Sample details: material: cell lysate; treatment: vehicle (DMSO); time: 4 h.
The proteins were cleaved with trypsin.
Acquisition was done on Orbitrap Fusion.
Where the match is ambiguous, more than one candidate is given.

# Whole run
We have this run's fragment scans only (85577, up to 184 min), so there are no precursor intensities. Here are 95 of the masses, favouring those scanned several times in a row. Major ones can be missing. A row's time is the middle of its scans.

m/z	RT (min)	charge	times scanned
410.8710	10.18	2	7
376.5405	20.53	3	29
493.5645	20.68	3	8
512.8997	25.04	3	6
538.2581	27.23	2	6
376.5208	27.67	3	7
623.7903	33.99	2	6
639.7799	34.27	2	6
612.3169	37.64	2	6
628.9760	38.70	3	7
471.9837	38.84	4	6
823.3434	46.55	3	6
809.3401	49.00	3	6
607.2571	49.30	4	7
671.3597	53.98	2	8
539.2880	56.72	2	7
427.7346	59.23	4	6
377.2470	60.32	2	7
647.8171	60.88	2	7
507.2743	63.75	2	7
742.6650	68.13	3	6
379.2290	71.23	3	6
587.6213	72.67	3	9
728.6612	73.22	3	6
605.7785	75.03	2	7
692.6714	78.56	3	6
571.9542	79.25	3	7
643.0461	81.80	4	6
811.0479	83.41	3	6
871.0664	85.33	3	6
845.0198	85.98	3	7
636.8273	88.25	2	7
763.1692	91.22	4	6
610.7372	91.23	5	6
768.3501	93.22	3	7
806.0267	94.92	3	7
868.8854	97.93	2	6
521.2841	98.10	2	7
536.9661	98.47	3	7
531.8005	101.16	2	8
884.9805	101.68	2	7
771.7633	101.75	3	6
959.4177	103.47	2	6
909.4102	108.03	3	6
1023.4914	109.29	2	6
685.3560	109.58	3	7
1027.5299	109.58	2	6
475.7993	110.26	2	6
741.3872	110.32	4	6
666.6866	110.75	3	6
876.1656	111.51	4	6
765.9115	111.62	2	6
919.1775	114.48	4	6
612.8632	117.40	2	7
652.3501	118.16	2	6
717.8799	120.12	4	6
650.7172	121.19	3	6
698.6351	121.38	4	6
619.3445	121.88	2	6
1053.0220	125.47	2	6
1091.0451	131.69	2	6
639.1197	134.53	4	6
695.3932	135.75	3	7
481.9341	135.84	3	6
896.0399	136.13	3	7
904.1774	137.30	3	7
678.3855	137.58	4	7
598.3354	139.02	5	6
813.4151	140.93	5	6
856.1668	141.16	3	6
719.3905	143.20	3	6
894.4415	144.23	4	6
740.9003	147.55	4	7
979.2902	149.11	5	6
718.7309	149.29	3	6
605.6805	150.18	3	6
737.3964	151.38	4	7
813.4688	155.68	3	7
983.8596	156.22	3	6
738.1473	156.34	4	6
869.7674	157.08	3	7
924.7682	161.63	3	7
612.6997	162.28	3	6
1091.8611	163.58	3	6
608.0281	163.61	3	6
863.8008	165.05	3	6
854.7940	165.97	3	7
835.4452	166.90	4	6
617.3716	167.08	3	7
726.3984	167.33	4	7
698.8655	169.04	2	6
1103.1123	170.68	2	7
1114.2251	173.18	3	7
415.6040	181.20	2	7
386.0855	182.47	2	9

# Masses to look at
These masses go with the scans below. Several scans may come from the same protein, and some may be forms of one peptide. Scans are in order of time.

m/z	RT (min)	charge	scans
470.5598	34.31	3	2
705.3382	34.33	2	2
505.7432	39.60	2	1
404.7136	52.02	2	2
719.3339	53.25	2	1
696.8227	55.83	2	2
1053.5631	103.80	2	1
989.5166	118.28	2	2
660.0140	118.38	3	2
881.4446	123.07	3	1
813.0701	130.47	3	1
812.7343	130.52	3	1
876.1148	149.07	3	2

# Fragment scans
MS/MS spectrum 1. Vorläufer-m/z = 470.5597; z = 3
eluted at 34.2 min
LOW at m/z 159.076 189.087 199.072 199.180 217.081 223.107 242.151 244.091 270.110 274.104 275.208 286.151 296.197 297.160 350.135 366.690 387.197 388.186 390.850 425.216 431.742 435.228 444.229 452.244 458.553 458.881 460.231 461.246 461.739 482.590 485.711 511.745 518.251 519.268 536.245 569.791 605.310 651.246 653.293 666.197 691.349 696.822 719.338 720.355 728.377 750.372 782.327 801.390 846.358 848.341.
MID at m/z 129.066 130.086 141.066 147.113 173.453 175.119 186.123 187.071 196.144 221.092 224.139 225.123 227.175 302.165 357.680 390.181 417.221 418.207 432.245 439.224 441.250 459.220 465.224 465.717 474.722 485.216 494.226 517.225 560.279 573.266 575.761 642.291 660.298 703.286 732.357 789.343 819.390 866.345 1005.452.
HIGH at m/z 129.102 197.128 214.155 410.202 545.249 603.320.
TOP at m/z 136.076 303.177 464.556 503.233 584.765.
Possible identities:
1. QLYGESEGKDQR [99%]
Source protein: Glucose-6-phosphate isomerase (pgi, A0ABV2FXC2, Enterocloster citroniae)
Fragment matches: 303.177: y2 | 503.233: y9^2 | 136.076: Y immonium | 584.765: y10^2 | 464.556: parent-H2O^3 | 603.320: y5 | 410.202: y7^2 | 545.249: b10-H2O^2 | 214.155: a2 | 819.390: y7 | 302.165: y5^2 | 418.207: y3 | 224.139: b2-H2O | 175.119: y1 | 573.266: b5-H2O | 474.722: y8^2 | 732.357: y6 | 221.092: int. YG | 660.298: b6-H2O | 1005.452: y9 | 465.717: y8-H2O^2 | 187.071: int. GE | 390.181: y10^3 | 789.343: b7-H2O | 225.123: b2-NH3 | 186.123: int. GK | 494.226: y9-H2O^2 | 575.761: y10-H2O^2 | 357.680: y6-H2O^2 | 199.072: int. ES-H2O | 388.186: b3-NH3 | 444.229: b4-H2O | 286.151: y2-NH3 | 217.081: int. ES | 387.197: b3-H2O | 189.087: int. ES-CO | 159.076: int. GE-CO | 242.151: b2 | 350.135: int. YGE | 801.390: y7-H2O | 274.104: int. GES | 366.690: y6^2 | 846.358: b8-H2O | 244.091: int. DQ

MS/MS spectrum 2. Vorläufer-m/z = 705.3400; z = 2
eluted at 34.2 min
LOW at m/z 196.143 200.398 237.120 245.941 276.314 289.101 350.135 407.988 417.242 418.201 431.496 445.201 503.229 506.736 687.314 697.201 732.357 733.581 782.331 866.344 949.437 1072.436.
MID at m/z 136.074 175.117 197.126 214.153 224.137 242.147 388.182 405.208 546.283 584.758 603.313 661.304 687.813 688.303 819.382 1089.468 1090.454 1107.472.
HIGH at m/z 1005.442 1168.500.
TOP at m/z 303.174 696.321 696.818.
Same neutral mass as scan 1, at another charge and at about the same time. Recurring here: scan 1's y2, y3, y5, y6, y7, y9, y9^2 and y10^2.
Possible identities:
1. QLYGESEGKDQR [90%]
Source protein: Glucose-6-phosphate isomerase (pgi, A0ABV2FXC2, Enterocloster citroniae)
Fragment matches: 696.818: parent-NH3^2 | 303.174: y2 | 696.321: parent-H2O^2 | 1168.500: y10 | 1005.442: y9 | 214.153: a2 | 1090.454: b10-NH3 | 584.758: y10^2 | 819.382: y7 | 603.313: y5 | 242.147: b2 | 136.074: Y immonium | 175.117: y1 | 1107.472: b10 | 224.137: b2-H2O | 405.208: b3 | 388.182: b3-NH3 | 1089.468: b10-H2O | 418.201: y3 | 732.357: y6 | 503.229: y9^2 | 445.201: b4-NH3

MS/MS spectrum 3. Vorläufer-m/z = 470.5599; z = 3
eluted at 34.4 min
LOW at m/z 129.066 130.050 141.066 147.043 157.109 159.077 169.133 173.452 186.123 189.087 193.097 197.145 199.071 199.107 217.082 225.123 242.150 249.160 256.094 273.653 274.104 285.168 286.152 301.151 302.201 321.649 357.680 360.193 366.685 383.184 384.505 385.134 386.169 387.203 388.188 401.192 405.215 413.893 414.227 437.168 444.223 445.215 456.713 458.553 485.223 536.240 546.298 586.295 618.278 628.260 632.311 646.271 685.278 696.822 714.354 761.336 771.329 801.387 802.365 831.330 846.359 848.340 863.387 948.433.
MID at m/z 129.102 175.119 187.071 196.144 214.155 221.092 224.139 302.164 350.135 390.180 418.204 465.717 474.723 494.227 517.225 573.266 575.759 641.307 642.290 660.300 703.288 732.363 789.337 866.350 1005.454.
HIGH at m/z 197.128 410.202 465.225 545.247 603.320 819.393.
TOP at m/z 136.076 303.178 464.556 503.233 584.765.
The same precursor as scan 1 and at about the same time. The peaks in common include that scan's y6^2, y7, y7^2, y8^2, y9, y9^2, y10^2 and y10^3.
Possible identities:
1. QLYGESEGKDQR [99%]
Source protein: Glucose-6-phosphate isomerase (pgi, A0ABV2FXC2, Enterocloster citroniae)
Fragment matches: 503.233: y9^2 | 303.178: y2 | 464.556: parent-H2O^3 | 136.076: Y immonium | 584.765: y10^2 | 603.320: y5 | 410.202: y7^2 | 545.247: b10-H2O^2 | 819.393: y7 | 302.164: y5^2 | 214.155: a2 | 418.204: y3 | 224.139: b2-H2O | 573.266: b5-H2O | 732.363: y6 | 474.723: y8^2 | 465.717: y8-H2O^2 | 390.180: y10^3 | 1005.454: y9 | 221.092: int. YG | 660.300: b6-H2O | 575.759: y10-H2O^2 | 641.307: y11^2 | 494.227: y9-H2O^2 | 187.071: int. GE | 789.337: b7-H2O | 175.119: y1 | 350.135: int. YGE | 186.123: int. GK | 217.082: int. ES | 444.223: b4-H2O | 242.150: b2 | 388.188: b3-NH3 | 387.203: b3-H2O | 225.123: b2-NH3 | 357.680: y6-H2O^2 | 546.298: y4 | 159.077: int. GE-CO | 846.359: b8-H2O | 286.152: y2-NH3 | 274.104: int. GES | 193.097: int. YG-CO | 948.433: y8 | 301.151: int. GKD | 189.087: int. ES-CO | 714.354: y6-H2O | 801.387: y7-H2O | 199.071: int. ES-H2O | 256.094: int. GES-H2O | 285.168: y2-H2O | 273.653: y4^2 | 366.685: y6^2 | 401.192: y7-H2O^2 | 586.295: y5-NH3 | 437.168: int. YGES | 802.365: y7-NH3 | 405.215: b3 | 618.278: b11^2 | 157.109: y1-H2O

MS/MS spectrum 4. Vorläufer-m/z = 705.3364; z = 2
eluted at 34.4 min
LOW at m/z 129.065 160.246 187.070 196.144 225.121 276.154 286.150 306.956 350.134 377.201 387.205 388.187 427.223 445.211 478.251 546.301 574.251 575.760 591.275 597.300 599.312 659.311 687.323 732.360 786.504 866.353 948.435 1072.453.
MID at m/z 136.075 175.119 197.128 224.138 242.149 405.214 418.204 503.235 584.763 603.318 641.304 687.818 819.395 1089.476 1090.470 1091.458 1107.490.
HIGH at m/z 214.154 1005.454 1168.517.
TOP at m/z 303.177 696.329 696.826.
Same neutral mass as scan 3, at another charge and at about the same time. Recurring here: scan 3's y5, y6, y7, y8, y9, y9^2, y10^2 and y11^2.
Possible identities:
1. QLYGESEGKDQR [99%]
Source protein: Glucose-6-phosphate isomerase (pgi, A0ABV2FXC2, Enterocloster citroniae)
Fragment matches: 696.826: parent-NH3^2 | 696.329: parent-H2O^2 | 303.177: y2 | 1168.517: y10 | 1005.454: y9 | 214.154: a2 | 584.763: y10^2 | 819.395: y7 | 1090.470: b10-NH3 | 242.149: b2 | 603.318: y5 | 136.075: Y immonium | 1107.490: b10 | 224.138: b2-H2O | 503.235: y9^2 | 418.204: y3 | 1089.476: b10-H2O | 175.119: y1 | 641.304: y11^2 | 405.214: b3 | 388.187: b3-NH3 | 732.360: y6 | 948.435: y8 | 445.211: b4-NH3 | 574.251: b5-NH3 | 350.134: int. YGE | 546.301: y4 | 286.150: y2-NH3 | 575.760: y10-H2O^2 | 387.205: b3-H2O | 187.070: int. GE | 591.275: b5 | 225.121: b2-NH3

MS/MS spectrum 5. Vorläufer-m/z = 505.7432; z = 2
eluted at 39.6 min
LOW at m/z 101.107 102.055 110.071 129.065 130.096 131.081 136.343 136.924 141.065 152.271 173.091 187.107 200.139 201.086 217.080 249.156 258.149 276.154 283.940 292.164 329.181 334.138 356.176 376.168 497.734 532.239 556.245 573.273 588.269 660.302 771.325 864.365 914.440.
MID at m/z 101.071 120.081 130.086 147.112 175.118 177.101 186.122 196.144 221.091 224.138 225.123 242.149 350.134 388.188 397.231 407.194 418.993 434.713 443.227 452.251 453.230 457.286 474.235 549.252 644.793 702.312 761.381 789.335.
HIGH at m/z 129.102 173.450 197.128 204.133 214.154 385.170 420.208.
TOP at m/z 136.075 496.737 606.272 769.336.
Relative to scan 1, this peptide measures about 399.19 Da lighter. Recurring here: that scan's b2. Shifted by that mass, divided by the ion's charge: that scan's y5 to 204.133 (y2 here), y7 to 420.208 (y4 here), y9 to 606.272 (y6 here), y10^2 to 385.170 (y7^2 here).
Possible identities:
1. QLYGESEGK [99%]
Source protein: Glucose-6-phosphate isomerase (pgi, A0ABV2FXC2, Enterocloster citroniae)
Fragment matches: 496.737: parent-H2O^2 | 606.272: y6 | 136.075: Y immonium | 769.336: y7 | 129.102: y1-H2O | 204.133: y2 | 214.154: a2 | 420.208: y4 | 385.170: y7^2 | 224.138: b2-H2O | 147.112: y1 | 130.086: y1-NH3 | 388.188: b3-NH3 | 549.252: y5 | 242.149: b2 | 789.335: b7-H2O | 225.123: b2-NH3 | 186.122: y2-H2O | 350.134: int. YGE | 101.071: a1 | 221.091: int. YG | 660.302: b6-H2O | 187.107: y2-NH3 | 102.055: E immonium | 376.168: y7-H2O^2 | 864.365: b8 | 217.080: int. ES | 101.107: K immonium

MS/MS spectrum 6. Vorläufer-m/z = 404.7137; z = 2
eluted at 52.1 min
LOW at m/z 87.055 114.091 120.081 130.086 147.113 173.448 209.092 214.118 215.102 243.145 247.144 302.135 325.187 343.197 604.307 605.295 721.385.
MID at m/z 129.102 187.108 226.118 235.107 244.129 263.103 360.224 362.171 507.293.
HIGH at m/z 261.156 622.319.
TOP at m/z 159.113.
Possible identities:
1. SVDFVNK [99%]
Source protein: Glucose-6-phosphate isomerase (pgi, A0ABV2FXC2, Enterocloster citroniae)
Fragment matches: 159.113: a2 | 622.319: y5 | 261.156: y2 | 263.103: int. DF | 187.108: b2 | 235.107: int. DF-CO | 360.224: y3 | 507.293: y4 | 129.102: y1-H2O | 362.171: int. VDF | 244.129: y2-NH3 | 147.113: y1 | 302.135: b3 | 87.055: N immonium | 243.145: y2-H2O | 605.295: y5-NH3 | 120.081: F immonium | 214.118: int. VN | 343.197: y3-NH3 | 604.307: y5-H2O | 130.086: y1-NH3 | 215.102: int. VD | 721.385: y6 | 247.144: int. FV

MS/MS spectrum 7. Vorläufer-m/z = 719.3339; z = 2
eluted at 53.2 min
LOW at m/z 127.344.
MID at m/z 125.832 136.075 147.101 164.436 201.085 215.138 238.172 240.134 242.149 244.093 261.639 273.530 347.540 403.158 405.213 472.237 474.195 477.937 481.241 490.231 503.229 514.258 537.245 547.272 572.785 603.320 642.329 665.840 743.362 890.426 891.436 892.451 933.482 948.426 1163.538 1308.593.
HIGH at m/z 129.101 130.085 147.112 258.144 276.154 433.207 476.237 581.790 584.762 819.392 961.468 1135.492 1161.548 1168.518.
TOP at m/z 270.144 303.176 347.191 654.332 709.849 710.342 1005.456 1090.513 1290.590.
Compared with scan 2, the neutral mass is about 27.99 Da heavier. The peaks in common include scan 2's y2, y5, y7, y9, y9^2, y10 and y10^2. Shifted by that mass: scan 2's b3 to 433.207.
Possible identities:
1. (fo)-QLYGESEGKDQR [90%]
Source protein: Glucose-6-phosphate isomerase (pgi, A0ABV2FXC2, Enterocloster citroniae)
Fragment matches: 303.176: y2 | 1005.456: y9 | 270.144: b2 | 819.392: y7 | 1135.492: b10 | 433.207: b3 | 584.762: y10^2 | 1168.518: y10 | 948.426: y8 | 136.075: Y immonium | 503.229: y9^2 | 603.320: y5 | 490.231: b4 | 405.213: a3 | 242.149: a2

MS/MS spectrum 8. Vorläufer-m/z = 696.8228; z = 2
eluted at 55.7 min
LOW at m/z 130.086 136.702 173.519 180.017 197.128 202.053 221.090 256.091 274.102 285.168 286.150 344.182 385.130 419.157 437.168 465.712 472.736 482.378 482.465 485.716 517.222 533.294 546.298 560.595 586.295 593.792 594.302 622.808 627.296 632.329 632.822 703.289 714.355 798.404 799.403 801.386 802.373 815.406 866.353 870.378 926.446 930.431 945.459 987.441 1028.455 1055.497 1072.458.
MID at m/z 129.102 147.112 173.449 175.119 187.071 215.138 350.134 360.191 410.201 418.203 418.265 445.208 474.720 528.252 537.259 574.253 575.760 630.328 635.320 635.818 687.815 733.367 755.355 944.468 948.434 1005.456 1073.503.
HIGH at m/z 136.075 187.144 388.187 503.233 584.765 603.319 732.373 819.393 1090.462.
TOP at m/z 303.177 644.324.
Relative to scan 1, this peptide measures about 17.03 Da lighter. The peaks in common include that scan's y3, y5, y7, y7^2, y8^2, y9, y9^2 and y10^2.
Possible identities:
1. (pyro)-QLYGESEGKDQR [99%]
Source protein: Glucose-6-phosphate isomerase (pgi, A0ABV2FXC2, Enterocloster citroniae)
Fragment matches: 303.177: y2 | 1090.462: b10 | 819.393: y7 | 136.075: Y immonium | 603.319: y5 | 388.187: b3 | 584.765: y10^2 | 503.233: y9^2 | 1005.456: y9 | 687.815: parent-H2O^2 | 445.208: b4 | 350.134: int. YGE | 418.203: y3 | 410.201: y7^2 | 574.253: b5 | 187.071: int. GE | 175.119: y1 | 948.434: y8 | 360.191: a3 | 575.760: y10-H2O^2 | 474.720: y8^2 | 285.168: y2-H2O | 801.386: y7-H2O | 286.150: y2-NH3 | 802.373: y7-NH3 | 274.102: int. GES | 256.091: int. GES-H2O | 1072.458: b10-H2O | 437.168: int. YGES | 714.355: y6-H2O | 586.295: y5-NH3 | 987.441: y9-H2O | 930.431: y8-H2O | 221.090: int. YG | 465.712: y8-H2O^2 | 197.128: a2 | 546.298: y4

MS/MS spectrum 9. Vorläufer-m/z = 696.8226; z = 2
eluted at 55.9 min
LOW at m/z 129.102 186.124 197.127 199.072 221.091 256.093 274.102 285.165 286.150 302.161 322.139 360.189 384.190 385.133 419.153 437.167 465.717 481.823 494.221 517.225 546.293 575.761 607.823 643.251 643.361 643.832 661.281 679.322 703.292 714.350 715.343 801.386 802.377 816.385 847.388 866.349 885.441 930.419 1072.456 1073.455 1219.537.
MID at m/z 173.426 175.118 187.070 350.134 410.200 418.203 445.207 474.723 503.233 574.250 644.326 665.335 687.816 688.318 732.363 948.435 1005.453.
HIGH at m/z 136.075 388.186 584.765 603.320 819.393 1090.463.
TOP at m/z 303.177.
Same precursor as scan 8 and at about the same time. The peaks in common include scan 8's y5, y7, y7^2, y8, y8^2, y9, y9^2 and y10^2.
Possible identities:
1. (pyro)-QLYGESEGKDQR [99%]
Source protein: Glucose-6-phosphate isomerase (pgi, A0ABV2FXC2, Enterocloster citroniae)
Fragment matches: 303.177: y2 | 1090.463: b10 | 819.393: y7 | 136.075: Y immonium | 603.320: y5 | 584.765: y10^2 | 388.186: b3 | 503.233: y9^2 | 1005.453: y9 | 445.207: b4 | 688.318: parent-H2O^2 isotope | 732.363: y6 | 687.816: parent-H2O^2 | 350.134: int. YGE | 418.203: y3 | 410.200: y7^2 | 948.435: y8 | 574.250: b5 | 474.723: y8^2 | 175.118: y1 | 187.070: int. GE | 465.717: y8-H2O^2 | 360.189: a3 | 575.761: y10-H2O^2 | 1073.455: b10-H2O isotope | 274.102: int. GES | 197.127: a2 | 1072.456: b10-H2O | 286.150: y2-NH3 | 285.165: y2-H2O | 661.281: b6 | 256.093: int. GES-H2O | 714.350: y6-H2O | 437.167: int. YGES | 801.386: y7-H2O | 221.091: int. YG | 546.293: y4 | 930.419: y8-H2O | 186.124: int. GK

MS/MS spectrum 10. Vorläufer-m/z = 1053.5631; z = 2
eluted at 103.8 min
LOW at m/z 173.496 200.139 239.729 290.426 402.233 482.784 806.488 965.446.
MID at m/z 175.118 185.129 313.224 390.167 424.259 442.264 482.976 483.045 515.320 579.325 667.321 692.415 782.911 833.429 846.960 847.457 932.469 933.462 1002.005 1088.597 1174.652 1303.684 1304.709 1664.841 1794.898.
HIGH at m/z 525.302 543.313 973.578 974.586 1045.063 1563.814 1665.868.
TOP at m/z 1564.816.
Possible identities:
1. KALETPYESNPALLYAAVR [99%]
Source protein: Glucose-6-phosphate isomerase (pgi, A0ABV2FXC2, Enterocloster citroniae)
Fragment matches: 1563.814: y14 | 543.313: b5 | 1045.063: parent-NH3^2 | 525.302: b5-H2O | 974.586: y9 isotope | 973.578: y9 | 1174.652: y11 | 579.325: y5 | 442.264: b4 | 175.118: y1 | 185.129: int. AL | 932.469: b8 | 692.415: y6 | 515.320: a5 | 1664.841: y15 | 390.167: int. PYE | 1303.684: y12 | 313.224: b3 | 424.259: b4-H2O | 200.139: b2

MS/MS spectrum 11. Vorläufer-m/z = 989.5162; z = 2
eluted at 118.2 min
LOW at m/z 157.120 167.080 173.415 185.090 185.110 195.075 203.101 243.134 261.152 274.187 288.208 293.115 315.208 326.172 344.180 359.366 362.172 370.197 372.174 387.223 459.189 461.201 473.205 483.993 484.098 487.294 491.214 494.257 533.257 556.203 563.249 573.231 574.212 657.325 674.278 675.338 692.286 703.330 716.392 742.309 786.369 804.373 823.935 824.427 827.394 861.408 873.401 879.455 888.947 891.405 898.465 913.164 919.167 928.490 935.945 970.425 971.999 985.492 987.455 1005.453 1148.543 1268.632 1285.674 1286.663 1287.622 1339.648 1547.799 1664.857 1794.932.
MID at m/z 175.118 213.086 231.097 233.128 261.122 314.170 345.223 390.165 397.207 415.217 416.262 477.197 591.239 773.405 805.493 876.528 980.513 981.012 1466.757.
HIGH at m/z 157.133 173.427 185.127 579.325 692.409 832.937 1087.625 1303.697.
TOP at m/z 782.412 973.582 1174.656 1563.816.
Compared with scan 10, this peptide measures about 128.09 Da lighter. The peaks in common include that scan's y1, y5, y6, y9, y11, y12, y14 and y15. Shifted by that mass: that scan's b3 to 185.127 (b2 here), b4 to 314.170 (b3 here), b5 to 415.217 (b4 here), b8 to 804.373 (b7 here).
Possible identities:
1. ALETPYESNPALLYAAVR [99%]
Source protein: Glucose-6-phosphate isomerase (pgi, A0ABV2FXC2, Enterocloster citroniae)
Fragment matches: 973.582: y9 | 1563.816: y14 | 782.412: y14^2 | 1174.656: y11 | 1087.625: y10 | 579.325: y5 | 1303.697: y12 | 692.409: y6 | 157.133: a2 | 185.127: b2 | 832.937: y15^2 | 415.217: b4 | 314.170: b3 | 390.165: int. PYE | 416.262: y4 | 1466.757: y13 | 981.012: parent-NH3^2 | 591.239: int. PYESN | 233.128: int. PY-CO | 213.086: int. ET-H2O | 261.122: int. PY | 805.493: y7 | 345.223: y3 | 876.528: y8 | 980.513: parent-H2O^2 | 231.097: int. ET | 175.118: y1 | 773.405: y14-H2O^2 | 397.207: b4-H2O | 477.197: int. PYES | 274.187: y2 | 873.401: b8-H2O | 804.373: b7 | 362.172: int. TPY | 1664.857: y15 | 786.369: b7-H2O | 491.214: int. ETPY | 344.180: int. LET | 1005.453: b9 | 824.427: y15-NH3^2 | 1286.663: y12-NH3 | 657.325: b6-H2O | 891.405: b8 | 823.935: y15-H2O^2 | 243.134: int. LE | 1285.674: y12-H2O | 494.257: b5-H2O | 203.101: int. ET-CO | 387.223: a4 | 326.172: int. LET-H2O | 675.338: b6 | 888.947: y16-NH3^2 | 487.294: y9^2 | 293.115: int. YE

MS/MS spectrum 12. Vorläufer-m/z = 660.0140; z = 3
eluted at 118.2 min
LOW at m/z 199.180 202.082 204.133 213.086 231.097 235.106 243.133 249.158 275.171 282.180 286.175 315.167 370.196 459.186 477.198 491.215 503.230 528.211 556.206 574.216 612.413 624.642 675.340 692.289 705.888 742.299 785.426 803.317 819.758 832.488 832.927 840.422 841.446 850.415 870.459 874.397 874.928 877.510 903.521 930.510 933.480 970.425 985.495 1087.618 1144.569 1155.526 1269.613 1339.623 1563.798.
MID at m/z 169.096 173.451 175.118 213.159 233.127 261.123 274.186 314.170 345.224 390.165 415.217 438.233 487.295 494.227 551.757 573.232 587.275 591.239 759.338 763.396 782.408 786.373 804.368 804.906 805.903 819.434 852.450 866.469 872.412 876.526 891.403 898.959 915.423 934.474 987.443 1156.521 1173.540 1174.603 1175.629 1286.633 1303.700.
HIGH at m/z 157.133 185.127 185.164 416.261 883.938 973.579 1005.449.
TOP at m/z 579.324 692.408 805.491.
The same neutral mass as scan 11, in a different charge state and at about the same time. Shared peaks include scan 11's y8, y9, y9^2, y10, y12, y14, y14^2 and y15^2.
Possible identities:
1. ALETPYESNPALLYAAVR [99%]
Source protein: Glucose-6-phosphate isomerase (pgi, A0ABV2FXC2, Enterocloster citroniae)
Fragment matches: 579.324: y5 | 805.491: y7 | 692.408: y6 | 973.579: y9 | 416.261: y4 | 1005.449: b9 | 157.133: a2 | 185.127: b2 | 415.217: b4 | 1173.540: b11 | 987.443: b9-H2O | 345.224: y3 | 390.165: int. PYE | 175.118: y1 | 314.170: b3 | 876.526: y8 | 487.295: y9^2 | 591.239: int. PYESN | 782.408: y14^2 | 233.127: int. PY-CO | 261.123: int. PY | 1286.633: b12 | 169.096: int. PA | 274.186: y2 | 804.368: b7 | 786.373: b7-H2O | 1156.521: b11-NH3 | 1303.700: y12 | 891.403: b8 | 1087.618: y10 | 1155.526: b11-H2O | 282.180: int. PAL | 213.086: int. ET-H2O | 477.198: int. PYES | 832.927: y15^2 | 231.097: int. ET | 243.133: int. LE | 1563.798: y14 | 675.340: b6 | 235.106: int. YA | 286.175: a3 | 491.215: int. ETPY | 202.082: int. SN

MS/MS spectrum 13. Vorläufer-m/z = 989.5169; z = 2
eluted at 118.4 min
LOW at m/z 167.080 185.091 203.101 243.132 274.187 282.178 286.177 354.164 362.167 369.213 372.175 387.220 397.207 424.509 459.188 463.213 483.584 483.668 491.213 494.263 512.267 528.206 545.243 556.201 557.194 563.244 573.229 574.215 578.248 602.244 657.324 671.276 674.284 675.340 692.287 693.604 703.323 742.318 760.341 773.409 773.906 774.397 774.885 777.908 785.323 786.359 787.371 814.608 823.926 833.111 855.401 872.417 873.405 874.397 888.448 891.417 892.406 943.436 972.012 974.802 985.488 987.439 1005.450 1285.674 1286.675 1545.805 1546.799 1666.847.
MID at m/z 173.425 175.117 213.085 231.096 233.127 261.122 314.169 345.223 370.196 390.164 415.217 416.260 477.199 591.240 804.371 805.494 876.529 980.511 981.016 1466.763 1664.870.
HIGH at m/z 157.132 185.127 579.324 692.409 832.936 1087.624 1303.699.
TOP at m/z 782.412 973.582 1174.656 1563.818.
Same neutral mass as scan 12, at another charge and at about the same time. Shared peaks include scan 12's y7, y8, y9, y10, y12, y14, y14^2 and y15^2.
Possible identities:
1. ALETPYESNPALLYAAVR [99%]
Source protein: Glucose-6-phosphate isomerase (pgi, A0ABV2FXC2, Enterocloster citroniae)
Fragment matches: 973.582: y9 | 1563.818: y14 | 782.412: y14^2 | 1174.656: y11 | 1303.699: y12 | 1087.624: y10 | 185.127: b2 | 157.132: a2 | 579.324: y5 | 832.936: y15^2 | 692.409: y6 | 390.164: int. PYE | 314.169: b3 | 415.217: b4 | 416.260: y4 | 1466.763: y13 | 233.127: int. PY-CO | 261.122: int. PY | 805.494: y7 | 591.240: int. PYESN | 213.085: int. ET-H2O | 981.016: parent-H2O^2 isotope | 175.117: y1 | 345.223: y3 | 231.096: int. ET | 980.511: parent-H2O^2 | 1664.870: y15 | 804.371: b7 | 477.199: int. PYES | 876.529: y8 | 491.213: int. ETPY | 773.906: y14-NH3^2 | 786.359: b7-H2O | 987.439: b9-H2O | 773.409: y14-H2O^2 | 1546.799: y14-NH3 | 873.405: b8-H2O | 1005.450: b9 | 657.324: b6-H2O | 823.926: y15-H2O^2 | 243.132: int. LE | 891.417: b8 | 397.207: b4-H2O | 494.263: b5-H2O | 1286.675: y12-NH3 | 274.187: y2 | 888.448: y16-H2O^2 | 1285.674: y12-H2O | 203.101: int. ET-CO | 282.178: int. PAL | 1545.805: y14-H2O | 675.340: b6 | 512.267: b5 | 286.177: a3

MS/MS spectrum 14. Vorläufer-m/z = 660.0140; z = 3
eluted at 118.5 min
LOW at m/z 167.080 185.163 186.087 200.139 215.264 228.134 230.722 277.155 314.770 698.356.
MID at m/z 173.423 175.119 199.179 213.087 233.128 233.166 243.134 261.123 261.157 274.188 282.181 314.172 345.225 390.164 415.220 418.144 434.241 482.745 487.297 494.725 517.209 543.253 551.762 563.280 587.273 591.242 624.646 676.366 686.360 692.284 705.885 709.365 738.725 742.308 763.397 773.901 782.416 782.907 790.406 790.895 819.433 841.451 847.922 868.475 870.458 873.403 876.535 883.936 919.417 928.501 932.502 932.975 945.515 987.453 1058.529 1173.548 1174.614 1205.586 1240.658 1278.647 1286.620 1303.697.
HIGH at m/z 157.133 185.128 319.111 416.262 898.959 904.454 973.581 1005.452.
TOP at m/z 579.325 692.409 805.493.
Same precursor as scan 12 and at about the same time. Recurring here: scan 12's y5, y6, y7, y8, y9, y9^2, y12 and y14^2.
Possible identities:
1. ALETPYESNPALLYAAVR [99%]
Source protein: Glucose-6-phosphate isomerase (pgi, A0ABV2FXC2, Enterocloster citroniae)
Fragment matches: 579.325: y5 | 805.493: y7 | 692.409: y6 | 973.581: y9 | 157.133: a2 | 416.262: y4 | 1005.452: b9 | 185.128: b2 | 1173.548: b11 | 487.297: y9^2 | 987.453: b9-H2O | 415.220: b4 | 345.225: y3 | 390.164: int. PYE | 782.416: y14^2 | 175.119: y1 | 233.128: int. PY-CO | 591.242: int. PYESN | 261.123: int. PY | 876.535: y8 | 1286.620: b12 | 243.134: int. LE | 873.403: b8-H2O | 274.188: y2 | 1303.697: y12 | 314.172: b3 | 773.901: y14-NH3^2 | 282.181: int. PAL | 277.155: int. LY

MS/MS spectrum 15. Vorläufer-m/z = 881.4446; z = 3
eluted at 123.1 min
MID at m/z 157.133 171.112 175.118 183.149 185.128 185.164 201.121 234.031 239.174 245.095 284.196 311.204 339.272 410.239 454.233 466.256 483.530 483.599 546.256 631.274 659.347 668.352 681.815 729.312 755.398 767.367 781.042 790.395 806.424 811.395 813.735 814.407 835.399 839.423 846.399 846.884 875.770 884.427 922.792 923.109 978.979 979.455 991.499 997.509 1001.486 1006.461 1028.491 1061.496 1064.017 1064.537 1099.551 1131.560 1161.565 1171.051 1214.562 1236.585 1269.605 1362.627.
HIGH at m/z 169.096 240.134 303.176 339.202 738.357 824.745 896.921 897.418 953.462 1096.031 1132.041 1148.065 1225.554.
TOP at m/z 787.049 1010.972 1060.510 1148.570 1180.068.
Possible identities:
1. GILPAAVDLTTDLHSM(ox)GQFIQDGAR [99%]
Source protein: Glucose-6-phosphate isomerase (pgi, A0ABV2FXC2, Enterocloster citroniae)
Fragment matches: 1180.068: y22^2 | 787.049: y22^3 | 1010.972: y18^2 | 1060.510: y19^2 | 1148.570: y22-CH4SO^2 isotope | 897.418: y16^2 isotope | 1096.031: y20^2 | 1148.065: y22-CH4SO^2 | 303.176: y3 | 240.134: int. PAA | 169.096: int. PA | 953.462: y17^2 | 824.745: y23^3 | 896.921: y16^2 | 339.202: int. PAAV | 1225.554: y11 | 738.357: y13^2 | 846.399: y15^2 | 806.424: y7 | 991.499: y9 | 1362.627: y12 | 1131.560: y21^2 | 978.979: y18-CH4SO^2 | 681.815: y12^2 | 284.196: b3 | 1099.551: y21-CH4SO^2 | 171.112: b2 | 1161.565: b22-H2O^2 | 875.770: parent-NH3^3 | 1171.051: y22-H2O^2 | 175.118: y1 | 659.347: y6 | 454.233: int. PAAVD | 546.256: y5

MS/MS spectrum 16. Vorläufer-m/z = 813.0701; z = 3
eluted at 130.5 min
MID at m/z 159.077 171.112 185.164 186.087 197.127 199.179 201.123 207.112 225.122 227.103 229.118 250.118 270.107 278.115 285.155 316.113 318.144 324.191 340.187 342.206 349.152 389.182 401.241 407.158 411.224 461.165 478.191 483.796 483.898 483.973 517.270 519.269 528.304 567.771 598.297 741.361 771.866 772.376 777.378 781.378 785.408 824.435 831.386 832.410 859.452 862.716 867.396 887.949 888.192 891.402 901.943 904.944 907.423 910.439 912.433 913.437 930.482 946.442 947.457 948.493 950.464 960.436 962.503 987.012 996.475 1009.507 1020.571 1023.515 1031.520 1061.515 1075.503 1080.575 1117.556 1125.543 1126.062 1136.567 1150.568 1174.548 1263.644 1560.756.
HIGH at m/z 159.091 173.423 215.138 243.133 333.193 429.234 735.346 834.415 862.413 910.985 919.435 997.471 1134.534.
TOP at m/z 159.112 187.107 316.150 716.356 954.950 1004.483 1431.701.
Possible identities:
1. SVEIVANYEPSLHYVSEWWK as its M+1 isotope [99%]
Source protein: Glucose-6-phosphate isomerase (pgi, A0ABV2FXC2, Enterocloster citroniae)
Fragment matches: 316.150: b3 | 954.950: y15^2 | 716.356: y11^2 | 159.112: a2 | 1431.701: y11 | 1004.483: y16^2 | 187.107: b2 | 429.234: b4 | 919.435: y14^2 | 862.413: y13^2 | 997.471: y7 | 333.193: y2 | 735.346: y5 | 159.091: W immonium | 1134.534: y8 | 243.133: int. EI | 215.138: int. EI-CO | 834.415: y6 | 1125.543: y18^2 | 946.442: y15-NH3^2 | 186.087: int. AN | 772.376: y12-NH3^2 | 771.866: y12-H2O^2 | 407.158: int. NYE | 519.269: y3 | 1560.756: y12 | 227.103: int. EP | 349.152: int. ANY | 229.118: int. VE | 401.241: a4 | 598.297: int. PSLHY | 201.123: int. SL | 250.118: int. NY-CO | 285.155: int. VAN | 171.112: int. VA | 910.439: y14-H2O^2 | 567.771: y8^2 | 411.224: b4-H2O | 950.464: b17-H2O^2 | 278.115: int. NY | 478.191: int. ANYE | 225.122: int. EI-H2O | 528.304: b5

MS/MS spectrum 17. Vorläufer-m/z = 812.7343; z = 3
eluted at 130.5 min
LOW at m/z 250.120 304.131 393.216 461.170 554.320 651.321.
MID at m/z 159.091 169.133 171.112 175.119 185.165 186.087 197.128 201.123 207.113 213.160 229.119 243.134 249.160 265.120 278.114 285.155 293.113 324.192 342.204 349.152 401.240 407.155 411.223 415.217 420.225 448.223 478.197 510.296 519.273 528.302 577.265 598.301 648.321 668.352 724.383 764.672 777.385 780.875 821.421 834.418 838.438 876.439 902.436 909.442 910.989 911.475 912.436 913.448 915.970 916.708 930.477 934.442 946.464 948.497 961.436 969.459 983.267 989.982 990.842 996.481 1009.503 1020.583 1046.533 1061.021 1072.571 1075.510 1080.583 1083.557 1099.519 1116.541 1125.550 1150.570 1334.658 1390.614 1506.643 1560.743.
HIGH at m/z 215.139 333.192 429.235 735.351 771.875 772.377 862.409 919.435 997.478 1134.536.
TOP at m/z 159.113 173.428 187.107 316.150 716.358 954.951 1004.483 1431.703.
Possible identities:
1. SVEIVANYEPSLHYVSEWWK [99%]
Source protein: Glucose-6-phosphate isomerase (pgi, A0ABV2FXC2, Enterocloster citroniae)
Fragment matches: 316.150: b3 | 159.113: a2 | 1431.703: y11 | 716.358: y11^2 | 954.951: y15^2 | 187.107: b2 | 1004.483: y16^2 | 429.235: b4 | 919.435: y14^2 | 1134.536: y8 | 997.478: y7 | 862.409: y13^2 | 215.139: int. EI-CO | 772.377: y12-NH3^2 | 735.351: y5 | 771.875: y12-H2O^2 | 333.192: y2 | 834.418: y6 | 159.091: W immonium | 186.087: int. AN | 243.134: int. EI | 349.152: int. ANY | 519.273: y3 | 1125.550: y18^2 | 528.302: b5 | 1061.021: y17^2 | 780.875: y12^2 | 401.240: a4 | 1560.743: y12 | 478.197: int. ANYE | 185.165: int. IV-CO | 324.192: int. VEI-H2O | 285.155: int. VAN | 1116.541: y8-H2O | 1334.658: y10 | 342.204: int. VEI | 411.223: b4-H2O | 407.155: int. NYE | 171.112: int. VA | 278.114: int. NY | 510.296: b5-H2O | 648.321: y4 | 201.123: int. SL | 598.301: int. PSLHY | 293.113: int. YE | 448.223: int. VANY | 229.119: int. VE | 876.439: b8 | 213.160: int. IV | 265.120: int. YE-CO | 250.120: int. NY-CO

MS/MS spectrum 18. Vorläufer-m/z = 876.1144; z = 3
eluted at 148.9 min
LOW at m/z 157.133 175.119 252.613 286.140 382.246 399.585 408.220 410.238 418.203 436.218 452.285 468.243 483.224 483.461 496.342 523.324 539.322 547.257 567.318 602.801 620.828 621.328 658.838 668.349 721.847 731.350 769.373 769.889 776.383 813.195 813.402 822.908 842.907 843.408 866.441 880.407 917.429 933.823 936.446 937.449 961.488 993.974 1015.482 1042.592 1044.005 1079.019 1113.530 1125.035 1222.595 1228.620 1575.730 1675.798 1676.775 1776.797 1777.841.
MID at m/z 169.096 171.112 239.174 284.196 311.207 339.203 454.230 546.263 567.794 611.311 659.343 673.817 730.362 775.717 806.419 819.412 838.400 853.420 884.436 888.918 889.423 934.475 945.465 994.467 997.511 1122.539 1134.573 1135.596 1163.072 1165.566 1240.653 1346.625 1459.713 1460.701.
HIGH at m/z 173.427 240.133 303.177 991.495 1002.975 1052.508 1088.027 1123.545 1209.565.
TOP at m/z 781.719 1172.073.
Relative to scan 15, this peptide measures about 15.99 Da lighter. The peaks in common include that scan's b2, b3, y1, y3, y5, y6, y7 and y9. Moved by the same mass, divided by the ion's charge: scan 15's y11 to 1209.565, y12 to 1346.625, y12^2 to 673.817, y13^2 to 730.362, y15^2 to 838.400.
Possible identities:
1. GILPAAVDLTTDLHSMGQFIQDGAR [99%]
Source protein: Glucose-6-phosphate isomerase (pgi, A0ABV2FXC2, Enterocloster citroniae)
Fragment matches: 1172.073: y22^2 | 781.719: y22^3 | 1002.975: y18^2 | 1088.027: y20^2 | 1209.565: y11 | 1123.545: y21^2 | 1052.508: y19^2 | 303.177: y3 | 240.133: int. PAA | 991.495: y9 | 945.465: y17^2 | 171.112: b2 | 889.423: y16^2 isotope | 1346.625: y12 | 730.362: y13^2 | 888.918: y16^2 | 169.096: int. PA | 284.196: b3 | 454.230: int. PAAVD | 339.203: int. PAAV | 1122.539: y10 | 659.343: y6 | 1163.072: y22-H2O^2 | 806.419: y7 | 819.412: y23^3 | 546.263: y5 | 994.467: y18-NH3^2 | 673.817: y12^2 | 934.475: y8 | 838.400: y15^2 | 1459.713: y13 | 418.203: y4 | 993.974: y18-H2O^2 | 452.285: b5 | 1044.005: y19-NH3^2 | 175.119: y1 | 567.318: int. PAAVDL | 523.324: b6 | 1675.798: y15 | 1228.620: y23^2 | 880.407: y16-NH3^2 | 1079.019: y20-H2O^2 | 721.847: y13-NH3^2 | 286.140: int. AVD

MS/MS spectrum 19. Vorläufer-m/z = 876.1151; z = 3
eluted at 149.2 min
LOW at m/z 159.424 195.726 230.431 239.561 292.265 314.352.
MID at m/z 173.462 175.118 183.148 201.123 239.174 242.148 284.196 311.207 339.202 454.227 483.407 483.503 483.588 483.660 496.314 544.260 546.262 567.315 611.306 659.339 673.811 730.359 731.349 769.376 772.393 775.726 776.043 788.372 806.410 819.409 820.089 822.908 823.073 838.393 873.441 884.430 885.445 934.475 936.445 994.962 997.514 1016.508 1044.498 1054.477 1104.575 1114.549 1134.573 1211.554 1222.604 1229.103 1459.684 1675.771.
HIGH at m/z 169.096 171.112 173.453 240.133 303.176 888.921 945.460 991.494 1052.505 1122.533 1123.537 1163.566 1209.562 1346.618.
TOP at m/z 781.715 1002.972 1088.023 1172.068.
The same precursor as scan 18 and at about the same time. The peaks in common include scan 18's y17^2, y18^2, y19^2, y20^2, y21^2, y22^2, y22^3 and y23^3.
Possible identities:
1. GILPAAVDLTTDLHSMGQFIQDGAR [99%]
Source protein: Glucose-6-phosphate isomerase (pgi, A0ABV2FXC2, Enterocloster citroniae)
Fragment matches: 1172.068: y22^2 | 781.715: y22^3 | 1002.972: y18^2 | 1088.023: y20^2 | 1123.537: y21^2 | 1209.562: y11 | 1052.505: y19^2 | 991.494: y9 | 240.133: int. PAA | 303.176: y3 | 171.112: b2 | 1122.533: y10 | 945.460: y17^2 | 888.921: y16^2 | 1346.618: y12 | 169.096: int. PA | 1163.566: y22-NH3^2 | 339.202: int. PAAV | 284.196: b3 | 806.410: y7 | 819.409: y23^3 | 673.811: y12^2 | 659.339: y6 | 454.227: int. PAAVD | 838.393: y15^2 | 730.359: y13^2 | 546.262: y5 | 1459.684: y13 | 175.118: y1 | 934.475: y8 | 1675.771: y15 | 1114.549: y21-H2O^2 | 936.445: y17-H2O^2 | 242.148: int. IQ

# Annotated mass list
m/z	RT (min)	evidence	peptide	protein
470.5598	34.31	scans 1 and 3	QLYGESEGKDQR	pgi
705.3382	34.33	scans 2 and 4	QLYGESEGKDQR	pgi
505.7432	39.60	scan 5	QLYGESEGK	pgi
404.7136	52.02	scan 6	SVDFVNK	pgi
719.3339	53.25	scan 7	(fo)-QLYGESEGKDQR	pgi
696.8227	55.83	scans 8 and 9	(pyro)-QLYGESEGKDQR	pgi
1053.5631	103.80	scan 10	KALETPYESNPALLYAAVR	pgi
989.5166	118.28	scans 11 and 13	ALETPYESNPALLYAAVR	pgi
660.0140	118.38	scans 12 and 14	ALETPYESNPALLYAAVR	pgi
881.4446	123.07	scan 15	GILPAAVDLTTDLHSM(ox)GQFIQDGAR	pgi
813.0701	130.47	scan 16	SVEIVANYEPSLHYVSEWWK as its M+1 isotope	pgi
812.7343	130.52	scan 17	SVEIVANYEPSLHYVSEWWK	pgi
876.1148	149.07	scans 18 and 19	GILPAAVDLTTDLHSMGQFIQDGAR	pgi

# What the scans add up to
- Scans 1, 2, 3, 4, 5, 6, 7, 8, 9, 10, 11, 12, 13, 14, 15, 16, 17, 18 and 19: 7 peptides of Glucose-6-phosphate isomerase (pgi, A0ABV2FXC2, Enterocloster citroniae). These scans cover residues 240-258, 267-323 and 358-364 of its 449 residues.